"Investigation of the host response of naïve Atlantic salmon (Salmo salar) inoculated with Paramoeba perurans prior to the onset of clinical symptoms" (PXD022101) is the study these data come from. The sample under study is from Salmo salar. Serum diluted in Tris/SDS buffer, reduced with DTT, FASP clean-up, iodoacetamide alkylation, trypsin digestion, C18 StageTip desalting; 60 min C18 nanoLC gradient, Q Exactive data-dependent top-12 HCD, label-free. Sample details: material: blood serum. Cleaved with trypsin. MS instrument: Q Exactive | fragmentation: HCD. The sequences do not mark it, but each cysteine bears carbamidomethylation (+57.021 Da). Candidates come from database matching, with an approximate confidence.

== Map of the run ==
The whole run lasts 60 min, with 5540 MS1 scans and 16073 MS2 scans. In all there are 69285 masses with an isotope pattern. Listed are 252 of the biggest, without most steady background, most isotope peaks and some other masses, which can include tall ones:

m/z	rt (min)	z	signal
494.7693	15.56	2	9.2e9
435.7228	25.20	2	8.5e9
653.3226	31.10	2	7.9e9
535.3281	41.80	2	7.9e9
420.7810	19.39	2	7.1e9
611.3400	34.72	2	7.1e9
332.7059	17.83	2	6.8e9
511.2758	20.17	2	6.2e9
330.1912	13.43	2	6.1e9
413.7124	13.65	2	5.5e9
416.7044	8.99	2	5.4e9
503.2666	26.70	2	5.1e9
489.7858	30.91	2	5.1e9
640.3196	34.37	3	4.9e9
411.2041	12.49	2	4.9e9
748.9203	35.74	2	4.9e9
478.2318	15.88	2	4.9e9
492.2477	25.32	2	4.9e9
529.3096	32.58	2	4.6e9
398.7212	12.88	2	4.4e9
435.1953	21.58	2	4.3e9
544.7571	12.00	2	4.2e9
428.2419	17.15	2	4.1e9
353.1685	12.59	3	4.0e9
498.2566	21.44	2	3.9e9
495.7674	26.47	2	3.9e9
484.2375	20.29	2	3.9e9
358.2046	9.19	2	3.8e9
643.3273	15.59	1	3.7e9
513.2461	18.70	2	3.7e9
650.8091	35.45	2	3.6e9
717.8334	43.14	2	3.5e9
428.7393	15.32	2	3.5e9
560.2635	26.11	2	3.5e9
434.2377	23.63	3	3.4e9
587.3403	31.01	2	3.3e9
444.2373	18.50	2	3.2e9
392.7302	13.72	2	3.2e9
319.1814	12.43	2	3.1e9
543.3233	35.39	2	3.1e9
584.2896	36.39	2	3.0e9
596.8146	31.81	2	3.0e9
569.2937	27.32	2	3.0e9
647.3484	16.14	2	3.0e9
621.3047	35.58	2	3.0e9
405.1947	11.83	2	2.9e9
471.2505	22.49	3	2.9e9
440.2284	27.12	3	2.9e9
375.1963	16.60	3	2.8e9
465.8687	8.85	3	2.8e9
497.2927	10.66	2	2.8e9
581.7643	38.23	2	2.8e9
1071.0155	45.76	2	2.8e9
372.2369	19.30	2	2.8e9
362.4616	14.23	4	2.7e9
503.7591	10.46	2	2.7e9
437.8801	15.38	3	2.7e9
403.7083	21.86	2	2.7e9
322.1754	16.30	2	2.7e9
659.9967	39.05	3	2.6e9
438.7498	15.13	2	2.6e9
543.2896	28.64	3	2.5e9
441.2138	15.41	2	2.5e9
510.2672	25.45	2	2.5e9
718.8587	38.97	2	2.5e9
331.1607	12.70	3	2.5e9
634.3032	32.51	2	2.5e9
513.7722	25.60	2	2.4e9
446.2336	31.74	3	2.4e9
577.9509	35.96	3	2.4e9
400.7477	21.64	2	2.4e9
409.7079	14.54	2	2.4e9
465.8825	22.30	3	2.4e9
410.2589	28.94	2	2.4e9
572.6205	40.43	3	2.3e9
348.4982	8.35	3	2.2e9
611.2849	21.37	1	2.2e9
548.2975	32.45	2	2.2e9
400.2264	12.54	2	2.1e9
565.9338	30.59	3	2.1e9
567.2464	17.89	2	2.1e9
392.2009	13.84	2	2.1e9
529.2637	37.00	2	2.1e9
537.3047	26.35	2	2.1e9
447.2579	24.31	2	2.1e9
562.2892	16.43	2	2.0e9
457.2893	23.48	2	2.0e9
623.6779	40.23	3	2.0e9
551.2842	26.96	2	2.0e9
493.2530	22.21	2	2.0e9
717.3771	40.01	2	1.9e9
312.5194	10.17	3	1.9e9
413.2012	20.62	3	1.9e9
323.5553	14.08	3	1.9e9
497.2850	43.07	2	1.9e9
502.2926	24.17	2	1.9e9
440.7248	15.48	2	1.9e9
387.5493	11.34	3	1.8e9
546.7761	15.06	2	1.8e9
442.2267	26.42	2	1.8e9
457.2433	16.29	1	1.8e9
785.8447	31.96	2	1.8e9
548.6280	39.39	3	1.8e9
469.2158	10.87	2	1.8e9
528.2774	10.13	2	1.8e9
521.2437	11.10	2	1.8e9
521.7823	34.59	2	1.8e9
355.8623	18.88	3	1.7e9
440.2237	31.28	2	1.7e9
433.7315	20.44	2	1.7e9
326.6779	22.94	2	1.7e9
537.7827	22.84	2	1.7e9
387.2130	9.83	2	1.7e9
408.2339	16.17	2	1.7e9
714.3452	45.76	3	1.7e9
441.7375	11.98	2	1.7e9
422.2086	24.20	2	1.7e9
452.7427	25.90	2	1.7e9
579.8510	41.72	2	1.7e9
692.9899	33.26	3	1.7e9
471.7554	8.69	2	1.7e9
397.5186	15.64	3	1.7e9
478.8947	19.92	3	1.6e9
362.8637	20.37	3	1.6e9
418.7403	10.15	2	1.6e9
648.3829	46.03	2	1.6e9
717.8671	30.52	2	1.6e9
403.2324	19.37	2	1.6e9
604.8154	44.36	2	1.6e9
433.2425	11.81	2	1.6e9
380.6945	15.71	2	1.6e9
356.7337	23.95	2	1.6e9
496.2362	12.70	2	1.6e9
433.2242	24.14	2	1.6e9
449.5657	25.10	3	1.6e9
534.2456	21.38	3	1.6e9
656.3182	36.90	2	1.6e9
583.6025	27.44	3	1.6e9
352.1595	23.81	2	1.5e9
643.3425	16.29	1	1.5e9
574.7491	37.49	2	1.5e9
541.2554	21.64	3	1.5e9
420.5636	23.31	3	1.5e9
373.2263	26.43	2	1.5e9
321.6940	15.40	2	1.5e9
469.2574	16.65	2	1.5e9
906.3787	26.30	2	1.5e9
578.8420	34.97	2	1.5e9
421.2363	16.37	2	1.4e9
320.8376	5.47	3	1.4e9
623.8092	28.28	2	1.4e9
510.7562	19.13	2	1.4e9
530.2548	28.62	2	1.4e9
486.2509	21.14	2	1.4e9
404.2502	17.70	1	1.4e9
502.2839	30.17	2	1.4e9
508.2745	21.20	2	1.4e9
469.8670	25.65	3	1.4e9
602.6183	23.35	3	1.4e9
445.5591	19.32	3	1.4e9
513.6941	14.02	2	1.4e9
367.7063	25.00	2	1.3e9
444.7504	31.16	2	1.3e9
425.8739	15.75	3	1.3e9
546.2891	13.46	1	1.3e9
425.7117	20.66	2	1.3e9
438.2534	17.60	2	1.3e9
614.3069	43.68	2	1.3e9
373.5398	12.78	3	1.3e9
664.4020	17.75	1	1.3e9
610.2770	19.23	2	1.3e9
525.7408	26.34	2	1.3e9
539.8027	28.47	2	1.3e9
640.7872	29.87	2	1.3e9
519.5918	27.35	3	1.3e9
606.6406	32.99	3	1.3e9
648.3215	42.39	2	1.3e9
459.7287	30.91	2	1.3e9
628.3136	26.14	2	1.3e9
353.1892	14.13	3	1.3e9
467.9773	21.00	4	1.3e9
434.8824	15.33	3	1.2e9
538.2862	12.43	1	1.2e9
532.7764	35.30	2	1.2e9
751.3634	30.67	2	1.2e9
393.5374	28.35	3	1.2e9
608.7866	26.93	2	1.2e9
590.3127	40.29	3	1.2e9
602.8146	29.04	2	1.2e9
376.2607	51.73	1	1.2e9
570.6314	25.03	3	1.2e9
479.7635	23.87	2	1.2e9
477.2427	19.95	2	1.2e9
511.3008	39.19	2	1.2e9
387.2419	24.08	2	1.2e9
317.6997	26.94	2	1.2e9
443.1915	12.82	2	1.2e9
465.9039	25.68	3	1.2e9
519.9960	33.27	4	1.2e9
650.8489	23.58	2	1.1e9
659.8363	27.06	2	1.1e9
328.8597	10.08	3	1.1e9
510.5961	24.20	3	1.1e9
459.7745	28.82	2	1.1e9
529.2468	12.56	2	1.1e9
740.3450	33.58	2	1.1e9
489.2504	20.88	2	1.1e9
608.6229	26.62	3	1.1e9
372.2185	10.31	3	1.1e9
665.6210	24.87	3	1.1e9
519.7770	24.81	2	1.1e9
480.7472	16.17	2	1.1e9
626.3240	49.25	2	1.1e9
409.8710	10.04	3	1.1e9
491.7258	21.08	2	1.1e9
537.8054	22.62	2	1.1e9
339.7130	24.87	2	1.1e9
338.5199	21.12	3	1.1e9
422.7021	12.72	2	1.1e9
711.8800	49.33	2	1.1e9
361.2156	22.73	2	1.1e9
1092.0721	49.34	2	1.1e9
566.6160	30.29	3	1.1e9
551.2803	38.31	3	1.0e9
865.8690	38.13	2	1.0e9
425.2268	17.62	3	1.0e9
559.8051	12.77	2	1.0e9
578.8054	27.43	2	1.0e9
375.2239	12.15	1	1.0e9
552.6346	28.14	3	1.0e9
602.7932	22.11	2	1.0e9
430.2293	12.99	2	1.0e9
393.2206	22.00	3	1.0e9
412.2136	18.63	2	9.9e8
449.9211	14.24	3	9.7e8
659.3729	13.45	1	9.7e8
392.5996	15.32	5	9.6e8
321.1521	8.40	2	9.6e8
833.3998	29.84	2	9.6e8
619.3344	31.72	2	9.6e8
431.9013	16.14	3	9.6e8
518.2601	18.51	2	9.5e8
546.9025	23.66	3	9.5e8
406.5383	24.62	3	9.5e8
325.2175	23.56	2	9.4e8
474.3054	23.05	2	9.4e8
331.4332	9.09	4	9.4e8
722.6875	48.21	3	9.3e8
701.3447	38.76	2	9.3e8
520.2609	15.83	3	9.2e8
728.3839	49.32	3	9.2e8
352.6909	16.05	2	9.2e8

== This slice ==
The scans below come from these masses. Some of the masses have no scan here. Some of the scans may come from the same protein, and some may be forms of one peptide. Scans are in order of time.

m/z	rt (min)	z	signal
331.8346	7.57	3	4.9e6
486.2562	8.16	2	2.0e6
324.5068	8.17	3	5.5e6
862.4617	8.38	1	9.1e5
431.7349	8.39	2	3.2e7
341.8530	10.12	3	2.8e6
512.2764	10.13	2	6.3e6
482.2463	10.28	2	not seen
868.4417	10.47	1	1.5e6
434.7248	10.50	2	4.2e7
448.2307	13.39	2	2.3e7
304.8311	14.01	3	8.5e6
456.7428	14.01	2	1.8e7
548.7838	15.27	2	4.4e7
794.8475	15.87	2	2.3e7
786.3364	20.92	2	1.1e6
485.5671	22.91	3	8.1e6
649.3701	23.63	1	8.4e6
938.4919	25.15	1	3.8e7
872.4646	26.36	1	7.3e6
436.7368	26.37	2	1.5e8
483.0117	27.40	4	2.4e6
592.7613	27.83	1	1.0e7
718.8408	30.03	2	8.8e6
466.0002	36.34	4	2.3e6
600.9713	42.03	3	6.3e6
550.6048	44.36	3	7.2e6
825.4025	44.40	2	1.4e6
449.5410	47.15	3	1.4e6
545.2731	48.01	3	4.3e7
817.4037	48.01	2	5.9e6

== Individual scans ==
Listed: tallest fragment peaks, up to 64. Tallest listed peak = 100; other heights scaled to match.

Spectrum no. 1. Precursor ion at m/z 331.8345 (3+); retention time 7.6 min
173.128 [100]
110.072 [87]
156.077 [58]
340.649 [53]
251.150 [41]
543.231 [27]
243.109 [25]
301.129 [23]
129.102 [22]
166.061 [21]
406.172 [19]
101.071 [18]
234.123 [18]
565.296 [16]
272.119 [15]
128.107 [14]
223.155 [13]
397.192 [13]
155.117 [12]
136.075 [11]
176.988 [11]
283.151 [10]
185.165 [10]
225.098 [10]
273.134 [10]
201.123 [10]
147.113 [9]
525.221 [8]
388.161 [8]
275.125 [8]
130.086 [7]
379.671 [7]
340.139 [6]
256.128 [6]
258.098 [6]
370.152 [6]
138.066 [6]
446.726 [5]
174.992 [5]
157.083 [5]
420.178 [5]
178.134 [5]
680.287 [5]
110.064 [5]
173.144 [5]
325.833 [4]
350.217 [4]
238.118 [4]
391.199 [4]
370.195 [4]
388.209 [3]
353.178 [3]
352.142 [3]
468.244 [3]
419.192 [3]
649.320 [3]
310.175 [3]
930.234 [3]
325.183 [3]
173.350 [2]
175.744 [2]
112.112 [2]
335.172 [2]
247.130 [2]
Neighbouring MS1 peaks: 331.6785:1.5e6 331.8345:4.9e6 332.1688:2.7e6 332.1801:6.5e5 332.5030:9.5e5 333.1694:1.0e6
Assigned peaks: no ion series assigned
Sequence: no confident match

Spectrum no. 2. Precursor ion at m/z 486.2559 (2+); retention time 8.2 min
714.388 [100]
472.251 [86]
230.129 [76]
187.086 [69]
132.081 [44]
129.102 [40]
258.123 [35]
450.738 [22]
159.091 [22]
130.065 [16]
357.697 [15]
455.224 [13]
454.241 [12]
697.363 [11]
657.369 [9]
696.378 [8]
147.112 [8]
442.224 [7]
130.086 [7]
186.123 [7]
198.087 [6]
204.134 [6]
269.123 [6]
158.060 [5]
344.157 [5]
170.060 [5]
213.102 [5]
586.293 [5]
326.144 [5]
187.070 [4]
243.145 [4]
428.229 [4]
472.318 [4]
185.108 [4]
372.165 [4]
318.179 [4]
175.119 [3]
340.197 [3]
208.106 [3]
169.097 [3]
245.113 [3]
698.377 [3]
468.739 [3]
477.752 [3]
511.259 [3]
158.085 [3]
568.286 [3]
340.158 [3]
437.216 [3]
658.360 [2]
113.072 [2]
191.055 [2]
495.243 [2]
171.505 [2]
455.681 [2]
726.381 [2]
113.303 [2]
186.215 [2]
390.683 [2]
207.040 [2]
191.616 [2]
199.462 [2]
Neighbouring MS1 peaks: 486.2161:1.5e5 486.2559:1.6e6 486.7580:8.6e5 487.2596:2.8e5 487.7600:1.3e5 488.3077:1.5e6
Assigned peaks:
- 714.388: y8
- 472.251: y5
- 230.129: a2
- 129.102: y1-H2O
- 258.123: b2
- 450.738: y9^2
- 159.091: W immonium
- 357.697: y8^2
- 455.224: y5-NH3
- 697.363: y8-NH3
- 657.369: y7
- 147.112: y1
- 442.224: y9-NH3^2
- 130.086: y1-NH3
- 186.123: y2-H2O
- 204.134: y2
- 269.123: int PGN
- 326.144: int PGNG
- 243.145: int GGK
- 372.165: b4
- 318.179: y3
- 340.197: int GGKP
Sequence: AWGGKPGNGK - 99%
Source protein: Fructose-bisphosphate aldolase A (B5DGM7)

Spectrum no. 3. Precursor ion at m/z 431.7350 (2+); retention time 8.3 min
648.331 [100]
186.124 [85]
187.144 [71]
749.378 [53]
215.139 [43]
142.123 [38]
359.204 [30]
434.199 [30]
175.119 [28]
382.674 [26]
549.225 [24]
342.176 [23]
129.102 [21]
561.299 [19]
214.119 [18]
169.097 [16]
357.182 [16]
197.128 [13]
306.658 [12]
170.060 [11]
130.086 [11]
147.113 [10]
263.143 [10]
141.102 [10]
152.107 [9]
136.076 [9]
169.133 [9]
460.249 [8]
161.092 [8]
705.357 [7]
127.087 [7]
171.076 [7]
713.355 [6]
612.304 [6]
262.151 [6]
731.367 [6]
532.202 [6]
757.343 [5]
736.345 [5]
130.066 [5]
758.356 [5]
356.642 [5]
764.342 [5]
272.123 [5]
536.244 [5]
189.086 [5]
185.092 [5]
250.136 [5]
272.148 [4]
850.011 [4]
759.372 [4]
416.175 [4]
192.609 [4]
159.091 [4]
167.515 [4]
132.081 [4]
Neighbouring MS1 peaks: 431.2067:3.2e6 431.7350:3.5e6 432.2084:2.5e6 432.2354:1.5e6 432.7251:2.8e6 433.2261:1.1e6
Assigned peaks:
- 648.331: y6
- 187.144: a2
- 749.378: y7
- 215.139: b2
- 359.204: y3
- 175.119: y1
- 342.176: y3-NH3
- 561.299: y5
- 197.128: b2-H2O
- 460.249: y4
- 161.092: int TS-CO
- 171.076: int TS-H2O
- 262.151: y2
- 731.367: y7-H2O
- 189.086: int TS
- 185.092: int PS
- 272.148: y5-H2O^2
Sequence: ITSTTPSR - 99%
Source protein: Fructose-bisphosphate aldolase A (B5DGM7)

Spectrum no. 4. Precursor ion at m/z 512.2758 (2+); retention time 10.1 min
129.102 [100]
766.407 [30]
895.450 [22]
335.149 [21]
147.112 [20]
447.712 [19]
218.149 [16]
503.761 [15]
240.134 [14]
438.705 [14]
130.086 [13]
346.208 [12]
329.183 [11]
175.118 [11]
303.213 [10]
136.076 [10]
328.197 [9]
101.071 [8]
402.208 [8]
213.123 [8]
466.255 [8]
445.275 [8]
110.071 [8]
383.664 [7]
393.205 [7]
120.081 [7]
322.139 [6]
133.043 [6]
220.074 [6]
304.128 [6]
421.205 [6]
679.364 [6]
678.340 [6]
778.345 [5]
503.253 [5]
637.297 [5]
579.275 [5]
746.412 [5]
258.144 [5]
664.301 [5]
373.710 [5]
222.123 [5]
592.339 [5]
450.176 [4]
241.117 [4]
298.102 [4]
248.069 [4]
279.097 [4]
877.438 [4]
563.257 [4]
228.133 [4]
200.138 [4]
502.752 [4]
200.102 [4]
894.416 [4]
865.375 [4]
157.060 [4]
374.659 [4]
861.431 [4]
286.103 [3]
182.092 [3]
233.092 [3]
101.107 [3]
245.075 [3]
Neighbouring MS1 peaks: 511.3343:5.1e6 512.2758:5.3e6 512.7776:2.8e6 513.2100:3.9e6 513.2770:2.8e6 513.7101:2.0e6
Assigned peaks:
- 129.102: y1-H2O
- 766.407: y7
- 895.450: y8
- 147.112: y1
- 218.149: y2
- 503.761: prec-NH3^2
- 240.134: b2-H2O
- 130.086: y1-NH3
- 346.208: y3
- 329.183: y3-NH3
- 328.197: y3-H2O
- 101.071: Q immonium
- 445.275: y4
- 120.081: F immonium
- 322.139: int SSF
- 304.128: int SSF-H2O
- 421.205: int SSFV
- 678.340: b6
- 579.275: b5
- 258.144: b2
- 592.339: y5
- 241.117: b2-NH3
- 877.438: b8
- 200.138: y2-H2O
- 101.107: a1
Sequence: KESSFVQAK - 99%
Source protein: Complement component C8 beta chain (c8b, A0A1S3R506)
Likely interfering peptide: CSNTLDCR (2+), giving y1 175.118, b2 248.069, y2 335.149, y3 450.176, y4 563.257, y5 664.301, y6 778.345, y7 865.375

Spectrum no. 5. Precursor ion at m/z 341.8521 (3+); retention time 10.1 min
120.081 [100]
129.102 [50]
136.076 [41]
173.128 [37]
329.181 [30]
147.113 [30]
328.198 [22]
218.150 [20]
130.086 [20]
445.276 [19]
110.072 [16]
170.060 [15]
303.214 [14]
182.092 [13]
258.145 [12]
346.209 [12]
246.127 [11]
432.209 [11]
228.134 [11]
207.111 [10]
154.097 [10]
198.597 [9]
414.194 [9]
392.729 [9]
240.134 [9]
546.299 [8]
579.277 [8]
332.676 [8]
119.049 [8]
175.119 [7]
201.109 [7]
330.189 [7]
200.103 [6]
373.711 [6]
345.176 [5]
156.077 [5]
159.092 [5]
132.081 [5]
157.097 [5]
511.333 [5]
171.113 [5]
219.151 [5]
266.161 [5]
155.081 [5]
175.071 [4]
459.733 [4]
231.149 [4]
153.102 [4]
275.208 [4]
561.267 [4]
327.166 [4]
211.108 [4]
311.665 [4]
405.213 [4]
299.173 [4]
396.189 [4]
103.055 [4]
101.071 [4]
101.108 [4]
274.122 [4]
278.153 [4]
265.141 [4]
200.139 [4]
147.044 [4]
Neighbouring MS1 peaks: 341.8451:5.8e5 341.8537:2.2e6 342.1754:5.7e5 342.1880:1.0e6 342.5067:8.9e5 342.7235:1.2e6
Same neutral mass as scan 4, in a different charge state and at about the same time. Recurring here: that scan's b2, b5, y1, y2, y3 and y4.
Assigned peaks:
- 120.081: F immonium
- 129.102: y1-H2O
- 329.181: y3-NH3
- 147.113: y1
- 328.198: y3-H2O
- 218.150: y2
- 130.086: y1-NH3
- 445.276: y4
- 258.145: b2
- 346.209: y3
- 432.209: b4
- 228.134: int VQ
- 414.194: b4-H2O
- 240.134: b2-H2O
- 579.277: b5
- 200.103: int QA
- 345.176: b3
- 219.151: y2 isotope
- 175.071: int SS
- 561.267: b5-H2O
- 327.166: b3-H2O
- 299.173: int VQA
- 101.071: Q immonium
- 101.108: a1
- 200.139: y2-H2O
Sequence: KESSFVQAK - 99%
Source protein: Complement component C8 beta chain (c8b, A0A1S3R506)

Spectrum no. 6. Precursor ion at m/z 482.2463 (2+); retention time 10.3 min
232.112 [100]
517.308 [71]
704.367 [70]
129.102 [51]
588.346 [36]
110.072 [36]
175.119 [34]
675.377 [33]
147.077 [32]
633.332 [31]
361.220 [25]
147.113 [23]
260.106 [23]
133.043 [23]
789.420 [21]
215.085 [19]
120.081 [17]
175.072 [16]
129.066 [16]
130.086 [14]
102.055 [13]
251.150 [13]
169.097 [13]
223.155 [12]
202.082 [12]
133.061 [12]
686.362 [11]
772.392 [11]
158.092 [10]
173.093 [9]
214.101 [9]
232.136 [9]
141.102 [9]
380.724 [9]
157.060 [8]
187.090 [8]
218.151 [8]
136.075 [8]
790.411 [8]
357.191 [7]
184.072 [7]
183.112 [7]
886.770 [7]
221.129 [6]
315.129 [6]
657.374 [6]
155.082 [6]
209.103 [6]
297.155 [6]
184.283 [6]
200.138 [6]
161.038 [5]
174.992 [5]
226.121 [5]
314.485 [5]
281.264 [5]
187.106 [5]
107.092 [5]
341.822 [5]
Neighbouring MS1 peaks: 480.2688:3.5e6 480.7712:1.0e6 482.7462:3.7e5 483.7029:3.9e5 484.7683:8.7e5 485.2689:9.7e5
Assigned peaks:
- 517.308: y5
- 588.346: y6
- 175.119: y1
- 675.377: y7
- 147.077: a2
- 361.220: y3
- 789.420: y8
- 175.072: b2
- 772.392: y8-NH3
- 158.092: y1-NH3
- 157.060: b2-H2O
Sequence: SSNSAGVSVR - 99%
Source protein: Phosphatidylcholine-sterol acyltransferase (LOC106586453, A0A1S3PNN7)

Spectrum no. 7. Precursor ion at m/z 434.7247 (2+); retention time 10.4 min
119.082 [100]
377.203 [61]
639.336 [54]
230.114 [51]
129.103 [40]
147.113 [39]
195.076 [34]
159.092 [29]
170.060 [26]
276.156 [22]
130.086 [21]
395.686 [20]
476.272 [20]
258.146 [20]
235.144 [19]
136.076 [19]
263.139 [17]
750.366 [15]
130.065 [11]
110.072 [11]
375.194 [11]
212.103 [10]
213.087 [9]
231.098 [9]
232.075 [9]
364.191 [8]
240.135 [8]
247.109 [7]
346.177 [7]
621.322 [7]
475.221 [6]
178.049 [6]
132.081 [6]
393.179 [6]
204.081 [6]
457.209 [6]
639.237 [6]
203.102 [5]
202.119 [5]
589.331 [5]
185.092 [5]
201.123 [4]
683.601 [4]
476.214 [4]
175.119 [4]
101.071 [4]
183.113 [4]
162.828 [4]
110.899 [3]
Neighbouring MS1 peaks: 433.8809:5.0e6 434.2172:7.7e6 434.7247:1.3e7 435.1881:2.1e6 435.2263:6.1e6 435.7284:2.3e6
Assigned peaks:
- 377.203: y3
- 639.336: y5
- 230.114: b2
- 129.103: y1-H2O
- 147.113: y1
- 276.156: y2
- 130.086: y1-NH3
- 476.272: y4
- 258.146: y2-H2O
- 235.144: int YV-CO
- 136.076: Y immonium
- 263.139: int YV
- 750.366: y6-NH3
- 375.194: y6-H2O^2
- 212.103: b2-H2O
- 213.087: b2-NH3
- 231.098: int TE
- 621.322: y5-H2O
- 475.221: b4-NH3
- 393.179: b3
- 203.102: int TE-CO
- 202.119: a2
- 201.123: int VT
- 101.071: Q immonium
- 183.113: int VT-H2O
Sequence: TQYVTEK - 99%
Source protein: Fructose-bisphosphate aldolase A (B5DGM7)

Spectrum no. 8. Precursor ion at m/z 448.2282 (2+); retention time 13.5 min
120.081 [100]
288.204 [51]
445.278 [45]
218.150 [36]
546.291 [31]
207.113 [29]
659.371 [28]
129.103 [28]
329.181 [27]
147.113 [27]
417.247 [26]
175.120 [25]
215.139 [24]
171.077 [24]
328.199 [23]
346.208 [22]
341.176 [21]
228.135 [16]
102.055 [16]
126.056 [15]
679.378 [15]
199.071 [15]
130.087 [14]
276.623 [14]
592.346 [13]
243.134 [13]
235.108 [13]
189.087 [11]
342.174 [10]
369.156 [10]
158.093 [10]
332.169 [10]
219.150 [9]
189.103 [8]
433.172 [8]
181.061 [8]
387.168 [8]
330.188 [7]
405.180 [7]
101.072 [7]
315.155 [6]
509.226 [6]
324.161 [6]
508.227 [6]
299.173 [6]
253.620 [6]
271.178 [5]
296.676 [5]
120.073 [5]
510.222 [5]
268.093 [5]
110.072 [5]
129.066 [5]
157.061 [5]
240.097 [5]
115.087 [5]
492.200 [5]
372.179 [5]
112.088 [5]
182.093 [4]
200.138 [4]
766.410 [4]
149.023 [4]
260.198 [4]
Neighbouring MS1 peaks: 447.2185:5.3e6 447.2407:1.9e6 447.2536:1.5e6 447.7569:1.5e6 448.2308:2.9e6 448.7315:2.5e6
Compared with scan 5, the neutral mass is about 128.09 Da lighter. Shared peaks include that scan's y1, y2, y3 and y4.
Assigned peaks:
- 120.081: F immonium
- 445.278: y4
- 218.150: y2
- 129.103: y1-H2O
- 329.181: y3-NH3
- 147.113: y1
- 328.199: y3-H2O
- 346.208: y3
- 102.055: a1
- 679.378: y6
- 199.071: b2-H2O
- 130.087: y1-NH3
- 592.346: y5
- 189.087: a2
- 433.172: b4-H2O
- 101.072: Q immonium
- 299.173: int VQA
- 296.676: y5^2
- 200.138: y2-H2O
- 766.410: y7
Sequence: ESSFVQAK - 99%
Source protein: Complement component C8 beta chain (c8b, A0A1S3R506)

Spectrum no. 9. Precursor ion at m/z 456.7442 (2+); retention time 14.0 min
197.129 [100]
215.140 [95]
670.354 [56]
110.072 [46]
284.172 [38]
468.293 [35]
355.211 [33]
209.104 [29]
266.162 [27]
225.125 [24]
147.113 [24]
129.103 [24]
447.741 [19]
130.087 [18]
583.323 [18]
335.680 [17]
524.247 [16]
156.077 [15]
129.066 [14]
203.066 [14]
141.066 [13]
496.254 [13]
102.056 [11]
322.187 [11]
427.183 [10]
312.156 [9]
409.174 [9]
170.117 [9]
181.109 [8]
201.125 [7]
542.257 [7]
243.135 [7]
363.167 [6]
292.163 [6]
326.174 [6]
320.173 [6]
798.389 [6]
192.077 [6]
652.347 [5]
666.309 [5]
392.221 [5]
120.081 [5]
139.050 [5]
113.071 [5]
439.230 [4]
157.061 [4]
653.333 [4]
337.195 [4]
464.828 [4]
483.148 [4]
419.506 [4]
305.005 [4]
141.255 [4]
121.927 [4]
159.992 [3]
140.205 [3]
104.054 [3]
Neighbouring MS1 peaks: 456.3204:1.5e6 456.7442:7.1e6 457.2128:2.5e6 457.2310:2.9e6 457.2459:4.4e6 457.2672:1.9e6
Assigned peaks:
- 215.140: a2
- 670.354: y6
- 110.072: H immonium
- 284.172: y2
- 468.293: y4
- 355.211: y3
- 209.104: int AH
- 266.162: y2-H2O
- 225.125: b2-H2O
- 147.113: y1
- 129.103: y1-H2O
- 447.741: prec-H2O^2
- 130.087: y1-NH3
- 583.323: y5
- 335.680: y6^2
- 203.066: int SD
- 102.056: a1
- 322.187: int IAH
- 427.183: b4-H2O
- 312.156: b3-H2O
- 181.109: int AH-CO
- 201.125: int LS
- 243.135: b2
- 292.163: y5^2
- 652.347: y6-H2O
- 392.221: y7^2
- 653.333: y6-NH3
Sequence: ELSDIAHK - 99%
Source protein: a variant or close relative of Fructose-bisphosphate aldolase A (B5DGM7)

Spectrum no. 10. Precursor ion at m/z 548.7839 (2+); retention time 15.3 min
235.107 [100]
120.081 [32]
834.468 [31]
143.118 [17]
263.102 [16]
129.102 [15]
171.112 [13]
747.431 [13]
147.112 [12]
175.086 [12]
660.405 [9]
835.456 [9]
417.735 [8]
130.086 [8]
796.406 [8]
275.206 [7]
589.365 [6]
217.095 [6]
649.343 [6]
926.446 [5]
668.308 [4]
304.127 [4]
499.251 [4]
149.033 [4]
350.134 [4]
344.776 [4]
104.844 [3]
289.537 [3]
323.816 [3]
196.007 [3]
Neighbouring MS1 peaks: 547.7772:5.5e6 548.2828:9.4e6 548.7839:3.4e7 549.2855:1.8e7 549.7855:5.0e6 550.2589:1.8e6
Assigned peaks:
- 235.107: a2
- 120.081: F immonium
- 834.468: y8
- 263.102: b2
- 129.102: y1-H2O
- 747.431: y7
- 147.112: y1
- 660.405: y6
- 417.735: y8^2
- 130.086: y1-NH3
- 275.206: y2
- 589.365: y5
- 350.134: b3
Sequence: DFSSANSLKK - 99%
Source protein: Complement component C8 beta chain (c8b, A0A1S3R506)

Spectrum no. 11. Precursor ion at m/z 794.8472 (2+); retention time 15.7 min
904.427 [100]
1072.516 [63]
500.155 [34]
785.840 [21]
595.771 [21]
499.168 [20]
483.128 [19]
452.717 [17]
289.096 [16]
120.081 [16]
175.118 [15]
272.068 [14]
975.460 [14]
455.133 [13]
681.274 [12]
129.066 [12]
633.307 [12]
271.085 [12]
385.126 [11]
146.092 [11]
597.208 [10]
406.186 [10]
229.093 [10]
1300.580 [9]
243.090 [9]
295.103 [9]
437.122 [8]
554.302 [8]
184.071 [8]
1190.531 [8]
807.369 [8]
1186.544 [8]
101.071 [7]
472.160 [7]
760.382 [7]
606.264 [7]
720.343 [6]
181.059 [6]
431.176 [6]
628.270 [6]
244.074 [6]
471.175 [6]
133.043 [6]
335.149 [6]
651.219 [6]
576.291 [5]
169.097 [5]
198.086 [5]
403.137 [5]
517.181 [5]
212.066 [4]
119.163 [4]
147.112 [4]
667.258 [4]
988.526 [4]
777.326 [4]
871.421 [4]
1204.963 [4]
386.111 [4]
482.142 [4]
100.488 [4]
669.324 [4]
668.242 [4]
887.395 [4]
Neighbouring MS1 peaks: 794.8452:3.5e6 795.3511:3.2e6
Assigned peaks:
- 904.427: y9
- 1072.516: y11
- 500.155: b4-NH3
- 785.840: prec-H2O^2
- 499.168: b4-H2O
- 452.717: y9^2
- 289.096: b2
- 175.118: y1
- 272.068: b2-NH3
- 975.460: y10
- 633.307: y6
- 271.085: b2-H2O
- 385.126: b3-H2O
- 597.208: b5-NH3
- 406.186: y3
- 229.093: int NN
- 807.369: y8
- 101.071: a1
- 720.343: y7
- 133.043: C(cam) immonium
- 335.149: y2
- 576.291: y5
- 169.097: int PA
- 403.137: b3
- 517.181: b4
- 667.258: b6-H2O
- 386.111: b3-NH3
- 668.242: b6-NH3
- 887.395: y9-NH3
Sequence: QCNNPAPSSGGIACR - 99%
Source protein: Complement component C8 beta chain (c8b, A0A1S3R506)

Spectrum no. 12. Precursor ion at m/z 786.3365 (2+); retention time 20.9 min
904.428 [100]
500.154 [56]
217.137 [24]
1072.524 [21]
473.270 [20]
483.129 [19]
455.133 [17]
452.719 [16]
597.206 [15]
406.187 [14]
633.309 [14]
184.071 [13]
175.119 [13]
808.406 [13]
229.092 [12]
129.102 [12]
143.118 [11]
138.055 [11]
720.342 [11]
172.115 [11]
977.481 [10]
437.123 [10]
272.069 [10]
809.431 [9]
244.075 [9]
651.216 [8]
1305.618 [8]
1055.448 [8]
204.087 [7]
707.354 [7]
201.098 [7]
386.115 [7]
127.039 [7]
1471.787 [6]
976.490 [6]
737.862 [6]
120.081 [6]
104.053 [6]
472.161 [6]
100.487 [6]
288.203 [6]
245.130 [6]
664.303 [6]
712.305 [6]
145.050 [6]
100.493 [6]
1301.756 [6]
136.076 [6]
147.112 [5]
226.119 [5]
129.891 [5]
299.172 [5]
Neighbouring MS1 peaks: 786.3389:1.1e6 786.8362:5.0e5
Relative to scan 11, this peptide measures about 17.02 Da lighter. Shared peaks include scan 11's y1, y3, y6, y7, y9, y9^2 and y11. Moved by the same mass: that scan's b2 to 272.069, b3 to 386.115, b4 to 500.154.
Assigned peaks:
- 904.428: y9
- 500.154: b4
- 1072.524: y11
- 483.129: b4-NH3
- 452.719: y9^2
- 597.206: b5
- 406.187: y3
- 633.309: y6
- 175.119: y1
- 229.092: int NN
- 720.342: y7
- 272.069: b2
- 244.075: a2
- 651.216: b6-NH3
- 201.098: int NN-CO
- 386.115: b3
- 472.161: a4
- 299.172: int GGIA
Sequence: (-17.03)-QCNNPAPSSGGIACR - 99%
Source protein: Complement component C8 beta chain (c8b, A0A1S3R506)

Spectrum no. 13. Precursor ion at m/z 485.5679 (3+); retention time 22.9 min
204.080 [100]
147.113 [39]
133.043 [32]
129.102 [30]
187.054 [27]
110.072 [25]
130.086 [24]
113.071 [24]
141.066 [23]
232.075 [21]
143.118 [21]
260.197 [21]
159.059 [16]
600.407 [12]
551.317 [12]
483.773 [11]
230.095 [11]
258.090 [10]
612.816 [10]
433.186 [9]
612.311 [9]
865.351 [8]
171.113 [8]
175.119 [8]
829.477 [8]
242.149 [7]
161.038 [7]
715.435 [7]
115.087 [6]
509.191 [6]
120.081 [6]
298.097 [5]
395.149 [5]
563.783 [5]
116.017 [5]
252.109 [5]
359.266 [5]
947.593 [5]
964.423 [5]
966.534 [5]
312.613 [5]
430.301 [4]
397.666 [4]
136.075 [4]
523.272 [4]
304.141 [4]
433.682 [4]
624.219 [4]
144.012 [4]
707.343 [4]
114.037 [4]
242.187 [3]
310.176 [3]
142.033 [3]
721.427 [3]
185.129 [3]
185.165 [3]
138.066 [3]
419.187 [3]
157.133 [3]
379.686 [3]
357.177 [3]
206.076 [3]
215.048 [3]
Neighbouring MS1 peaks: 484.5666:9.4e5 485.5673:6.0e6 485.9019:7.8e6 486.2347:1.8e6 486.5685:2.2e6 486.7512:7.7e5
Assigned peaks:
- 204.080: a2
- 147.113: y1
- 133.043: a1
- 129.102: y1-H2O
- 110.072: H immonium
- 130.086: y1-NH3
- 232.075: b2
- 143.118: int GL-CO
- 260.197: y2
- 600.407: y6
- 483.773: y9^2
- 230.095: int PC-CO
- 258.090: int PC
- 612.816: y11^2 isotope
- 612.311: y11^2
- 171.113: int GL
- 829.477: y8
- 242.149: int GLA
- 715.435: y7
- 509.191: int PCHN
- 298.097: int CH
- 395.149: int PCH
- 563.783: y10^2
- 252.109: int HN
- 359.266: y3
- 966.534: y9
- 430.301: y4
- 624.219: int PCHNN(+0.98)
- 242.187: y2-H2O
- 185.129: int LA
- 157.133: int LA-CO
- 357.177: int N(+0.98)GLA
Sequence: CAPCHNN(+0.98)GLAVLK - 98%
Source protein: Complement component C8 beta chain (c8b, A0A1S3R506)

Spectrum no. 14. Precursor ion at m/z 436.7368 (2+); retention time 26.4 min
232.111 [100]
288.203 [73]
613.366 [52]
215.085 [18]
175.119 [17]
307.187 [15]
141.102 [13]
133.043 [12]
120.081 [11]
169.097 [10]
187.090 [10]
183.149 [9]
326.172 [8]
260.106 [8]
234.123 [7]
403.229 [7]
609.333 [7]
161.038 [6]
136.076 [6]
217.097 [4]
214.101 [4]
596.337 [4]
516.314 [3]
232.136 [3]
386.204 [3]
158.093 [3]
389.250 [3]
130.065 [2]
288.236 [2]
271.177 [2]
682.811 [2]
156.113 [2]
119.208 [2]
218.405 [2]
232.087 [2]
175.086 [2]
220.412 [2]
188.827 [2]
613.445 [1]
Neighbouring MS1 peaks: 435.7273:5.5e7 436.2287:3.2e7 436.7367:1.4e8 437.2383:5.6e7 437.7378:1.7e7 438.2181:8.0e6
Assigned peaks:
- 232.111: a2
- 288.203: y2
- 613.366: y5
- 175.119: y1
- 307.187: y5^2
- 133.043: a1
- 326.172: int PID
- 260.106: b2
- 403.229: y3
- 596.337: y5-NH3
- 516.314: y4
- 386.204: y3-NH3
- 158.093: y1-NH3
- 271.177: y2-NH3
Sequence: CVPIDLR - 99%
Source protein: Complement component C8 beta chain (c8b, A0A1S3R506)

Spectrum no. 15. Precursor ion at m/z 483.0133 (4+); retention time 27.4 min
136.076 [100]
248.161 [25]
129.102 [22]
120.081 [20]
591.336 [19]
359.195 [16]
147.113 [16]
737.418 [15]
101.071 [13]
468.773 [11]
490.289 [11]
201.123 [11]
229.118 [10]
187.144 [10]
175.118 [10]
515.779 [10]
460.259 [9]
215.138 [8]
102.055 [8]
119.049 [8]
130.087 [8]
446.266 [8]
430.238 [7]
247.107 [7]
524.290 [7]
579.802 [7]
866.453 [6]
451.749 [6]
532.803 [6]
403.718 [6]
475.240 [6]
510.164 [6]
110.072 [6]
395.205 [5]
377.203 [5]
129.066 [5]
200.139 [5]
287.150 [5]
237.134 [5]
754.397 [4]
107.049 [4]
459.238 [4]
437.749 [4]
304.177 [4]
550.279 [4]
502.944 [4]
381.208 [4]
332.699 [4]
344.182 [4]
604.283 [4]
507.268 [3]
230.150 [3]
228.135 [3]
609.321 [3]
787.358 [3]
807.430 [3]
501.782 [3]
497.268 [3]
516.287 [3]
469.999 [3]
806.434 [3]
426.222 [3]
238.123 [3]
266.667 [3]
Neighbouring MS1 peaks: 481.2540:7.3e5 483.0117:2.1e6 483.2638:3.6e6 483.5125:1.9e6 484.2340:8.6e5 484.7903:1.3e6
Assigned peaks:
- 136.076: Y immonium
- 248.161: y2
- 129.102: y1-H2O
- 120.081: F immonium
- 591.336: y5
- 359.195: y3-H2O
- 147.113: y1
- 101.071: Q immonium
- 490.289: y4
- 187.144: int TL-CO
- 515.779: b8-NH3^2
- 460.259: b7^2
- 215.138: int TL
- 102.055: E immonium
- 130.087: y1-NH3
- 524.290: b8^2
- 579.802: b9-NH3^2
- 451.749: b7-NH3^2
- 403.718: b6^2
- 395.205: b6-NH3^2
- 377.203: y3
- 200.139: int NL-CO
- 287.150: b2-NH3
- 237.134: y4-NH3^2
- 754.397: y6
- 304.177: b2
- 344.182: int TLE
- 230.150: y2-H2O
- 228.135: int NL
- 806.434: b6
Sequence: FRKPYNLQQYTLETK - 99%
Source protein: Complement component C8 beta chain (c8b, A0A1S3R506)

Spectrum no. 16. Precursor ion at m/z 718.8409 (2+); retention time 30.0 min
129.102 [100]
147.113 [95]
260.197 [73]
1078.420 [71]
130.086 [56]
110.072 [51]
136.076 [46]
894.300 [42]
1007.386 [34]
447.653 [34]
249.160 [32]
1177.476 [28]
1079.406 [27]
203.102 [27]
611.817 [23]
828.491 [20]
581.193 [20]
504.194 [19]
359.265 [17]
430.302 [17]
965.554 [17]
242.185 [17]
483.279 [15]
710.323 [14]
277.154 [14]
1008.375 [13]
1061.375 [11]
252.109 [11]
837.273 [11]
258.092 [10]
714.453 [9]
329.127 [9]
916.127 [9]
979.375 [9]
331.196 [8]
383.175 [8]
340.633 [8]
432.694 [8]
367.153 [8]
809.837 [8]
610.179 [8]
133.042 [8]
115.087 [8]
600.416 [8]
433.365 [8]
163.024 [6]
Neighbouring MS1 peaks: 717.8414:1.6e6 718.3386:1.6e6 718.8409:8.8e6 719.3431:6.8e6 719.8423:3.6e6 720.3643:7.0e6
Assigned peaks: no ion series assigned
Sequence: no peptide assigned

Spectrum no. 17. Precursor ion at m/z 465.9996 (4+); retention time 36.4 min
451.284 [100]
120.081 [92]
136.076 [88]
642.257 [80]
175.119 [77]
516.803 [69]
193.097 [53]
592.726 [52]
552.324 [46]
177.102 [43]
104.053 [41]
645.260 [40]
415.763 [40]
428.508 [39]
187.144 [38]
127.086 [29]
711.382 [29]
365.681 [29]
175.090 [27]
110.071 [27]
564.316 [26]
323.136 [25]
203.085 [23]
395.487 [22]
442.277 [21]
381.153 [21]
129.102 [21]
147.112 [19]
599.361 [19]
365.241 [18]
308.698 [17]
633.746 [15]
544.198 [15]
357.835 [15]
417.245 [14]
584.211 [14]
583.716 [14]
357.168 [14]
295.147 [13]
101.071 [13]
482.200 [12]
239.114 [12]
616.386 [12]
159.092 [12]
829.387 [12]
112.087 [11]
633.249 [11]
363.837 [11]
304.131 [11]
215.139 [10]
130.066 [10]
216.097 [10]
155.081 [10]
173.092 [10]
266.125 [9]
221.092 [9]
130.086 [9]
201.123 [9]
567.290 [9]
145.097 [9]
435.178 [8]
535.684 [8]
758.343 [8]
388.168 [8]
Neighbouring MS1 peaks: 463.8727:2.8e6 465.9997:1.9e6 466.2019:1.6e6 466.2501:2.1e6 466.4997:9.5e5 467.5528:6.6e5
Assigned peaks:
- 451.284: y8^2
- 136.076: Y immonium
- 175.119: y1
- 516.803: y9^2
- 552.324: y10^2
- 104.053: M immonium
- 645.260: b5
- 415.763: y7^2
- 187.144: int TI-CO
- 175.090: int AM-CO
- 110.071: H immonium
- 323.136: b5^2
- 203.085: int AM
- 442.277: y8-H2O^2
- 381.153: int HQD
- 599.361: y5-NH3
- 365.241: y6^2
- 308.698: y5^2
- 101.071: Q immonium
- 482.200: int THQD
- 239.114: int TH
- 616.386: y5
- 829.387: b7
- 112.087: R-NH3 immonium
- 304.131: int MAT
- 215.139: int TI
- 155.081: int AT-H2O
- 173.092: int AT
- 266.125: int HQ
- 145.097: int AT-CO
- 758.343: b6
Sequence: YTHQDIAMATITALRR - 99%
Source protein: a variant or close relative of Fructose-bisphosphate aldolase A (B5DGM7)

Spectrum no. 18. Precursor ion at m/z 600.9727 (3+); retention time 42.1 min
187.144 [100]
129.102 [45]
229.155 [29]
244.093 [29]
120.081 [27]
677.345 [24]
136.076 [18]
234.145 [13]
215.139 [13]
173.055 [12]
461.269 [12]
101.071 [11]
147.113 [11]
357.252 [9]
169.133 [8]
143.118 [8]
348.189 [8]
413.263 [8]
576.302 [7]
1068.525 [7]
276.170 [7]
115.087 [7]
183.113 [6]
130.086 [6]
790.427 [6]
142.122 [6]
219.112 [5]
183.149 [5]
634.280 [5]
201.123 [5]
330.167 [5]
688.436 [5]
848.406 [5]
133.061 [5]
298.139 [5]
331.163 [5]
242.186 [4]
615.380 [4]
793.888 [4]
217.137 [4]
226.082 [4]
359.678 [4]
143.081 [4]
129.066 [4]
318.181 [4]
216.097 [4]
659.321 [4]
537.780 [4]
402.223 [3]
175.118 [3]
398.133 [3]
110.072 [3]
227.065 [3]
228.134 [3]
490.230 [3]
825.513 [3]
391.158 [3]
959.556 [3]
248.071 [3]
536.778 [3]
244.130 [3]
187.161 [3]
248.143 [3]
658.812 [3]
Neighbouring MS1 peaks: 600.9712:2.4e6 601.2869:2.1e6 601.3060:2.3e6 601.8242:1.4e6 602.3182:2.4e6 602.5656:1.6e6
Assigned peaks:
- 187.144: a2
- 129.102: y1-H2O
- 244.093: int DQ
- 120.081: F immonium
- 677.345: y6
- 136.076: Y immonium
- 234.145: y2
- 215.139: b2
- 461.269: y4
- 101.071: Q immonium
- 147.113: y1
- 348.189: y3
- 576.302: y5
- 1068.525: y9
- 276.170: int FK
- 130.086: y1-NH3
- 790.427: y7
- 330.167: b3
- 848.406: b7
- 331.163: y3-NH3
- 793.888: y13^2
- 216.097: int DQ-CO
- 228.134: int LN
- 391.158: int DQF
- 244.130: int KD
Sequence: TIDQFKDYITDLNSK - 99%
Source protein: Apolipoprotein Ea (apoea, A0A1S3M355)

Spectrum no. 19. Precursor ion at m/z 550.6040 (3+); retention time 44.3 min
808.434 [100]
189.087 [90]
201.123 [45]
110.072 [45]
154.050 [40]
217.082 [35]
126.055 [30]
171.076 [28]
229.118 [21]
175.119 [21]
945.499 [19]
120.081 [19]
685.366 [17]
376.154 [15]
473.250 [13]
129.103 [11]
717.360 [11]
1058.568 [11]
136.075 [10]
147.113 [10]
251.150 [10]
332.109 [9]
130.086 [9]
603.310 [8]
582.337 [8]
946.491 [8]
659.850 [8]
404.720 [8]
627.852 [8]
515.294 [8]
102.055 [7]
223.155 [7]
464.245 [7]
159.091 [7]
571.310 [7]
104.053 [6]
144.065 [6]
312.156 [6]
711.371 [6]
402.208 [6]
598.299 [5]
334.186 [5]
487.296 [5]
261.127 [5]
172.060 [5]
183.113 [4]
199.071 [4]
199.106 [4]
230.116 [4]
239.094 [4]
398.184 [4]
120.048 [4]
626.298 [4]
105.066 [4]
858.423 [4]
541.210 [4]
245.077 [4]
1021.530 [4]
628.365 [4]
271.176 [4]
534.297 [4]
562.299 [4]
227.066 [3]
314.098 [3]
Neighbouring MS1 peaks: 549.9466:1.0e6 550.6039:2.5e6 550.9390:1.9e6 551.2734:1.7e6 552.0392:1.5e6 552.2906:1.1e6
Assigned peaks:
- 808.434: y6
- 189.087: a2
- 201.123: int DL-CO
- 110.072: H immonium
- 217.082: b2
- 229.118: int DL
- 175.119: y1
- 945.499: y7
- 120.081: F immonium
- 685.366: y11-CH4SO^2
- 376.154: int DLM(+15.99)
- 473.250: y7^2
- 717.360: y11^2
- 1058.568: y8
- 251.150: int LH
- 332.109: b3
- 603.310: y9^2
- 582.337: y4
- 659.850: y10^2
- 404.720: y6^2
- 627.852: y10-CH4SO^2
- 102.055: E immonium
- 223.155: int LH-CO
- 464.245: y7-H2O^2
- 571.310: y9-CH4SO^2
- 104.053: M immonium
- 711.371: y5
- 261.127: int LM(+15.99)
- 199.071: b2-H2O
- 398.184: int M(+15.99)LH
- 245.077: int ED
- 271.176: y2-NH3
- 227.066: int ED-H2O
- 314.098: b3-H2O
Sequence: SEDLM(+15.99)LHPEFFLR - 99%
Source protein: Complement component C8 beta chain (c8b, A0A1S3R506)

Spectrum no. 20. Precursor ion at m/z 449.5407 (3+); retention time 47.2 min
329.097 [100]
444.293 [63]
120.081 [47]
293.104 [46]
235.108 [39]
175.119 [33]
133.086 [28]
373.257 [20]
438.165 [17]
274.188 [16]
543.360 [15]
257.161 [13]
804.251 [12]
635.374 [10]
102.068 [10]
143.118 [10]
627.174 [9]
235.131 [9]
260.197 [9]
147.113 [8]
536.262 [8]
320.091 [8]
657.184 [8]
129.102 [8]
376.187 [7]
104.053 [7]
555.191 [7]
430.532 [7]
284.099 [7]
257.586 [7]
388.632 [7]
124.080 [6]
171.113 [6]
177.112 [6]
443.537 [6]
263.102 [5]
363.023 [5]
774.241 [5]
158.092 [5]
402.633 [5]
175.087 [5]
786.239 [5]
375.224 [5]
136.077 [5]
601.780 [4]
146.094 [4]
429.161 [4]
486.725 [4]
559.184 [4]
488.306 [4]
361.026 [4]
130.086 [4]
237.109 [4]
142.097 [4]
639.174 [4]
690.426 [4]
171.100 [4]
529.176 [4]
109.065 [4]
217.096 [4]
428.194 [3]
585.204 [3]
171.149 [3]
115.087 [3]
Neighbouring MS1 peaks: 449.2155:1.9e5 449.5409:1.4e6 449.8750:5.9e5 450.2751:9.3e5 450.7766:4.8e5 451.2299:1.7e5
Assigned peaks:
- 444.293: y4
- 120.081: F immonium
- 175.119: y1
- 373.257: y3
- 274.188: y2
- 543.360: y5
- 257.161: y2-NH3
- 804.251: b7
- 536.262: y9^2
- 657.184: b6
- 104.053: M immonium
- 430.532: y11^3
- 443.537: prec-H2O^3
- 158.092: y1-NH3
- 786.239: b7-H2O
- 601.780: y10^2
- 486.725: y8^2
- 639.174: b6-H2O
- 690.426: y6
Sequence: GSMVEDFVAVVR + a calcium ion in place of two protons (+37.947 Da) (site open) - 90%
Source protein: Complement component C8 beta chain (c8b, A0A1S3R506)

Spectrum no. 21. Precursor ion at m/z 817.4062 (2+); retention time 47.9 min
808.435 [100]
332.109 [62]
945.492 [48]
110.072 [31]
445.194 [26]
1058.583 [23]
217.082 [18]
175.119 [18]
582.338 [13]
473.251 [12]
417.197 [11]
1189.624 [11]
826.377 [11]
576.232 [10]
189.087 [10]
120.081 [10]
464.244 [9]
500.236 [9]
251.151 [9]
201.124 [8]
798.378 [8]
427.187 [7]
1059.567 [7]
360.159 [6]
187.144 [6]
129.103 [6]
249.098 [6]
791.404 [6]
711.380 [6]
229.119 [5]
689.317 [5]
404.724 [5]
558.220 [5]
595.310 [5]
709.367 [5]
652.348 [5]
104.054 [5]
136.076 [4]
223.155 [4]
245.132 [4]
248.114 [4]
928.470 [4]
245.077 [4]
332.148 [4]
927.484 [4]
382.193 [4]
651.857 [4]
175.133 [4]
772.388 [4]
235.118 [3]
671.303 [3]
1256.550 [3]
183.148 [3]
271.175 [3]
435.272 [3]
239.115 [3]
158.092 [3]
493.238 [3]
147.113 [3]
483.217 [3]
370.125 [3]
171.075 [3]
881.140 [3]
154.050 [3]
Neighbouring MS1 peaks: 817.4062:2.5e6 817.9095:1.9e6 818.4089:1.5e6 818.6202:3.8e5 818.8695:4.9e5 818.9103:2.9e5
Compared with scan 19, this peptide measures about 15.99 Da lighter. The peaks in common include that scan's y1, y4, y5, y6, y6^2, y7, y7^2 and y8. Shifted by that mass, divided by the ion's charge: scan 19's y9^2 to 595.310, y10^2 to 651.857, y11^2 to 709.367.
Assigned peaks:
- 808.435: y6
- 332.109: b3
- 945.492: y7
- 110.072: H immonium
- 445.194: b4
- 1058.583: y8
- 217.082: b2
- 175.119: y1
- 582.338: y4
- 473.251: y7^2
- 417.197: a4
- 1189.624: y9
- 826.377: b7
- 576.232: b5
- 189.087: a2
- 120.081: F immonium
- 464.244: y7-H2O^2
- 251.151: int LH
- 201.124: int DL-CO
- 798.378: a7
- 427.187: b4-H2O
- 360.159: int DLM
- 791.404: y6-NH3
- 711.380: y5
- 229.119: int DL
- 689.317: b6
- 404.724: y6^2
- 558.220: b5-H2O
- 595.310: y9^2
- 709.367: y11^2
- 104.054: M immonium
- 223.155: int LH-CO
- 245.132: int LM
- 928.470: y7-NH3
- 245.077: int ED
- 927.484: y7-H2O
- 382.193: int MLH
- 651.857: y10^2
- 235.118: int HP
- 671.303: b6-H2O
- 271.175: y2-NH3
- 435.272: y3
- 158.092: y1-NH3
Sequence: SEDLMLHPEFFLR - 99%
Source protein: Complement component C8 beta chain (c8b, A0A1S3R506)

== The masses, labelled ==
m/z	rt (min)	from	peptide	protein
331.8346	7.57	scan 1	not assigned	-
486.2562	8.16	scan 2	AWGGKPGNGK	Fructose-bisphosphate aldolase A (B5DGM7)
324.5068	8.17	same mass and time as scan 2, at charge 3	AWGGKPGNGK	Fructose-bisphosphate aldolase A (B5DGM7)
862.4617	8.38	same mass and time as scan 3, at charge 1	ITSTTPSR	Fructose-bisphosphate aldolase A (B5DGM7)
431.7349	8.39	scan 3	ITSTTPSR	Fructose-bisphosphate aldolase A (B5DGM7)
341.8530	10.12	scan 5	KESSFVQAK	c8b
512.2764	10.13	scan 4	KESSFVQAK	c8b
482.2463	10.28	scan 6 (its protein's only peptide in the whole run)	SSNSAGVSVR	Phosphatidylcholine-sterol acyltransferase (A0A1S3PNN7) (rests on one peptide)
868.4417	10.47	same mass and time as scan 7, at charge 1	TQYVTEK	Fructose-bisphosphate aldolase A (B5DGM7)
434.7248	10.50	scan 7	TQYVTEK	Fructose-bisphosphate aldolase A (B5DGM7)
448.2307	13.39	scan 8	ESSFVQAK	c8b
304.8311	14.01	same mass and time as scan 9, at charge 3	ELSDIAHK	a variant or close relative of Fructose-bisphosphate aldolase A (B5DGM7)
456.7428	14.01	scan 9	ELSDIAHK	a variant or close relative of Fructose-bisphosphate aldolase A (B5DGM7)
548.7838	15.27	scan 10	DFSSANSLKK	c8b
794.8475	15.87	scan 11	QCNNPAPSSGGIACR	c8b
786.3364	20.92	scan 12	(-17.03)-QCNNPAPSSGGIACR	c8b
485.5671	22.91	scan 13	CAPCHNN(+0.98)GLAVLK	c8b
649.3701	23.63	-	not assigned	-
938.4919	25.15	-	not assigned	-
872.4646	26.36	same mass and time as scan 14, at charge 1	CVPIDLR	c8b
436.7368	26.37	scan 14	CVPIDLR	c8b
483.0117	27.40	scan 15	FRKPYNLQQYTLETK	c8b
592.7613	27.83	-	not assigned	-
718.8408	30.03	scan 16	not assigned	-
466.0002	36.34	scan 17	YTHQDIAMATITALRR	a variant or close relative of Fructose-bisphosphate aldolase A (B5DGM7)
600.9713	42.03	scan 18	TIDQFKDYITDLNSK	apoea
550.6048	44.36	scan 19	SEDLM(+15.99)LHPEFFLR	c8b
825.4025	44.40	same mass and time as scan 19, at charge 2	SEDLM(+15.99)LHPEFFLR	c8b
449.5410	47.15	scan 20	GSMVEDFVAVVR with a calcium ion in place of two protons (+37.947 Da) (unlocalised)	c8b
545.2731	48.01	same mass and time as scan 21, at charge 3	SEDLMLHPEFFLR	c8b
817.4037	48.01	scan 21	SEDLMLHPEFFLR	c8b

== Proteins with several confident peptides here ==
- Scans 2, 3, 7, 9 and 17: 5 peptides of Fructose-bisphosphate aldolase A (B5DGM7) or of its close relatives.
- Scans 4, 5, 8, 10, 11, 12, 13, 14, 15, 19, 20 and 21: 9 peptides of Complement component C8 beta chain (c8b, A0A1S3R506). These scans cover residues 784-790, 861-875, 939-947, 959-971, 1068-1079, 1129-1138, 1156-1168 and 1218-1232 of its 1242 residues.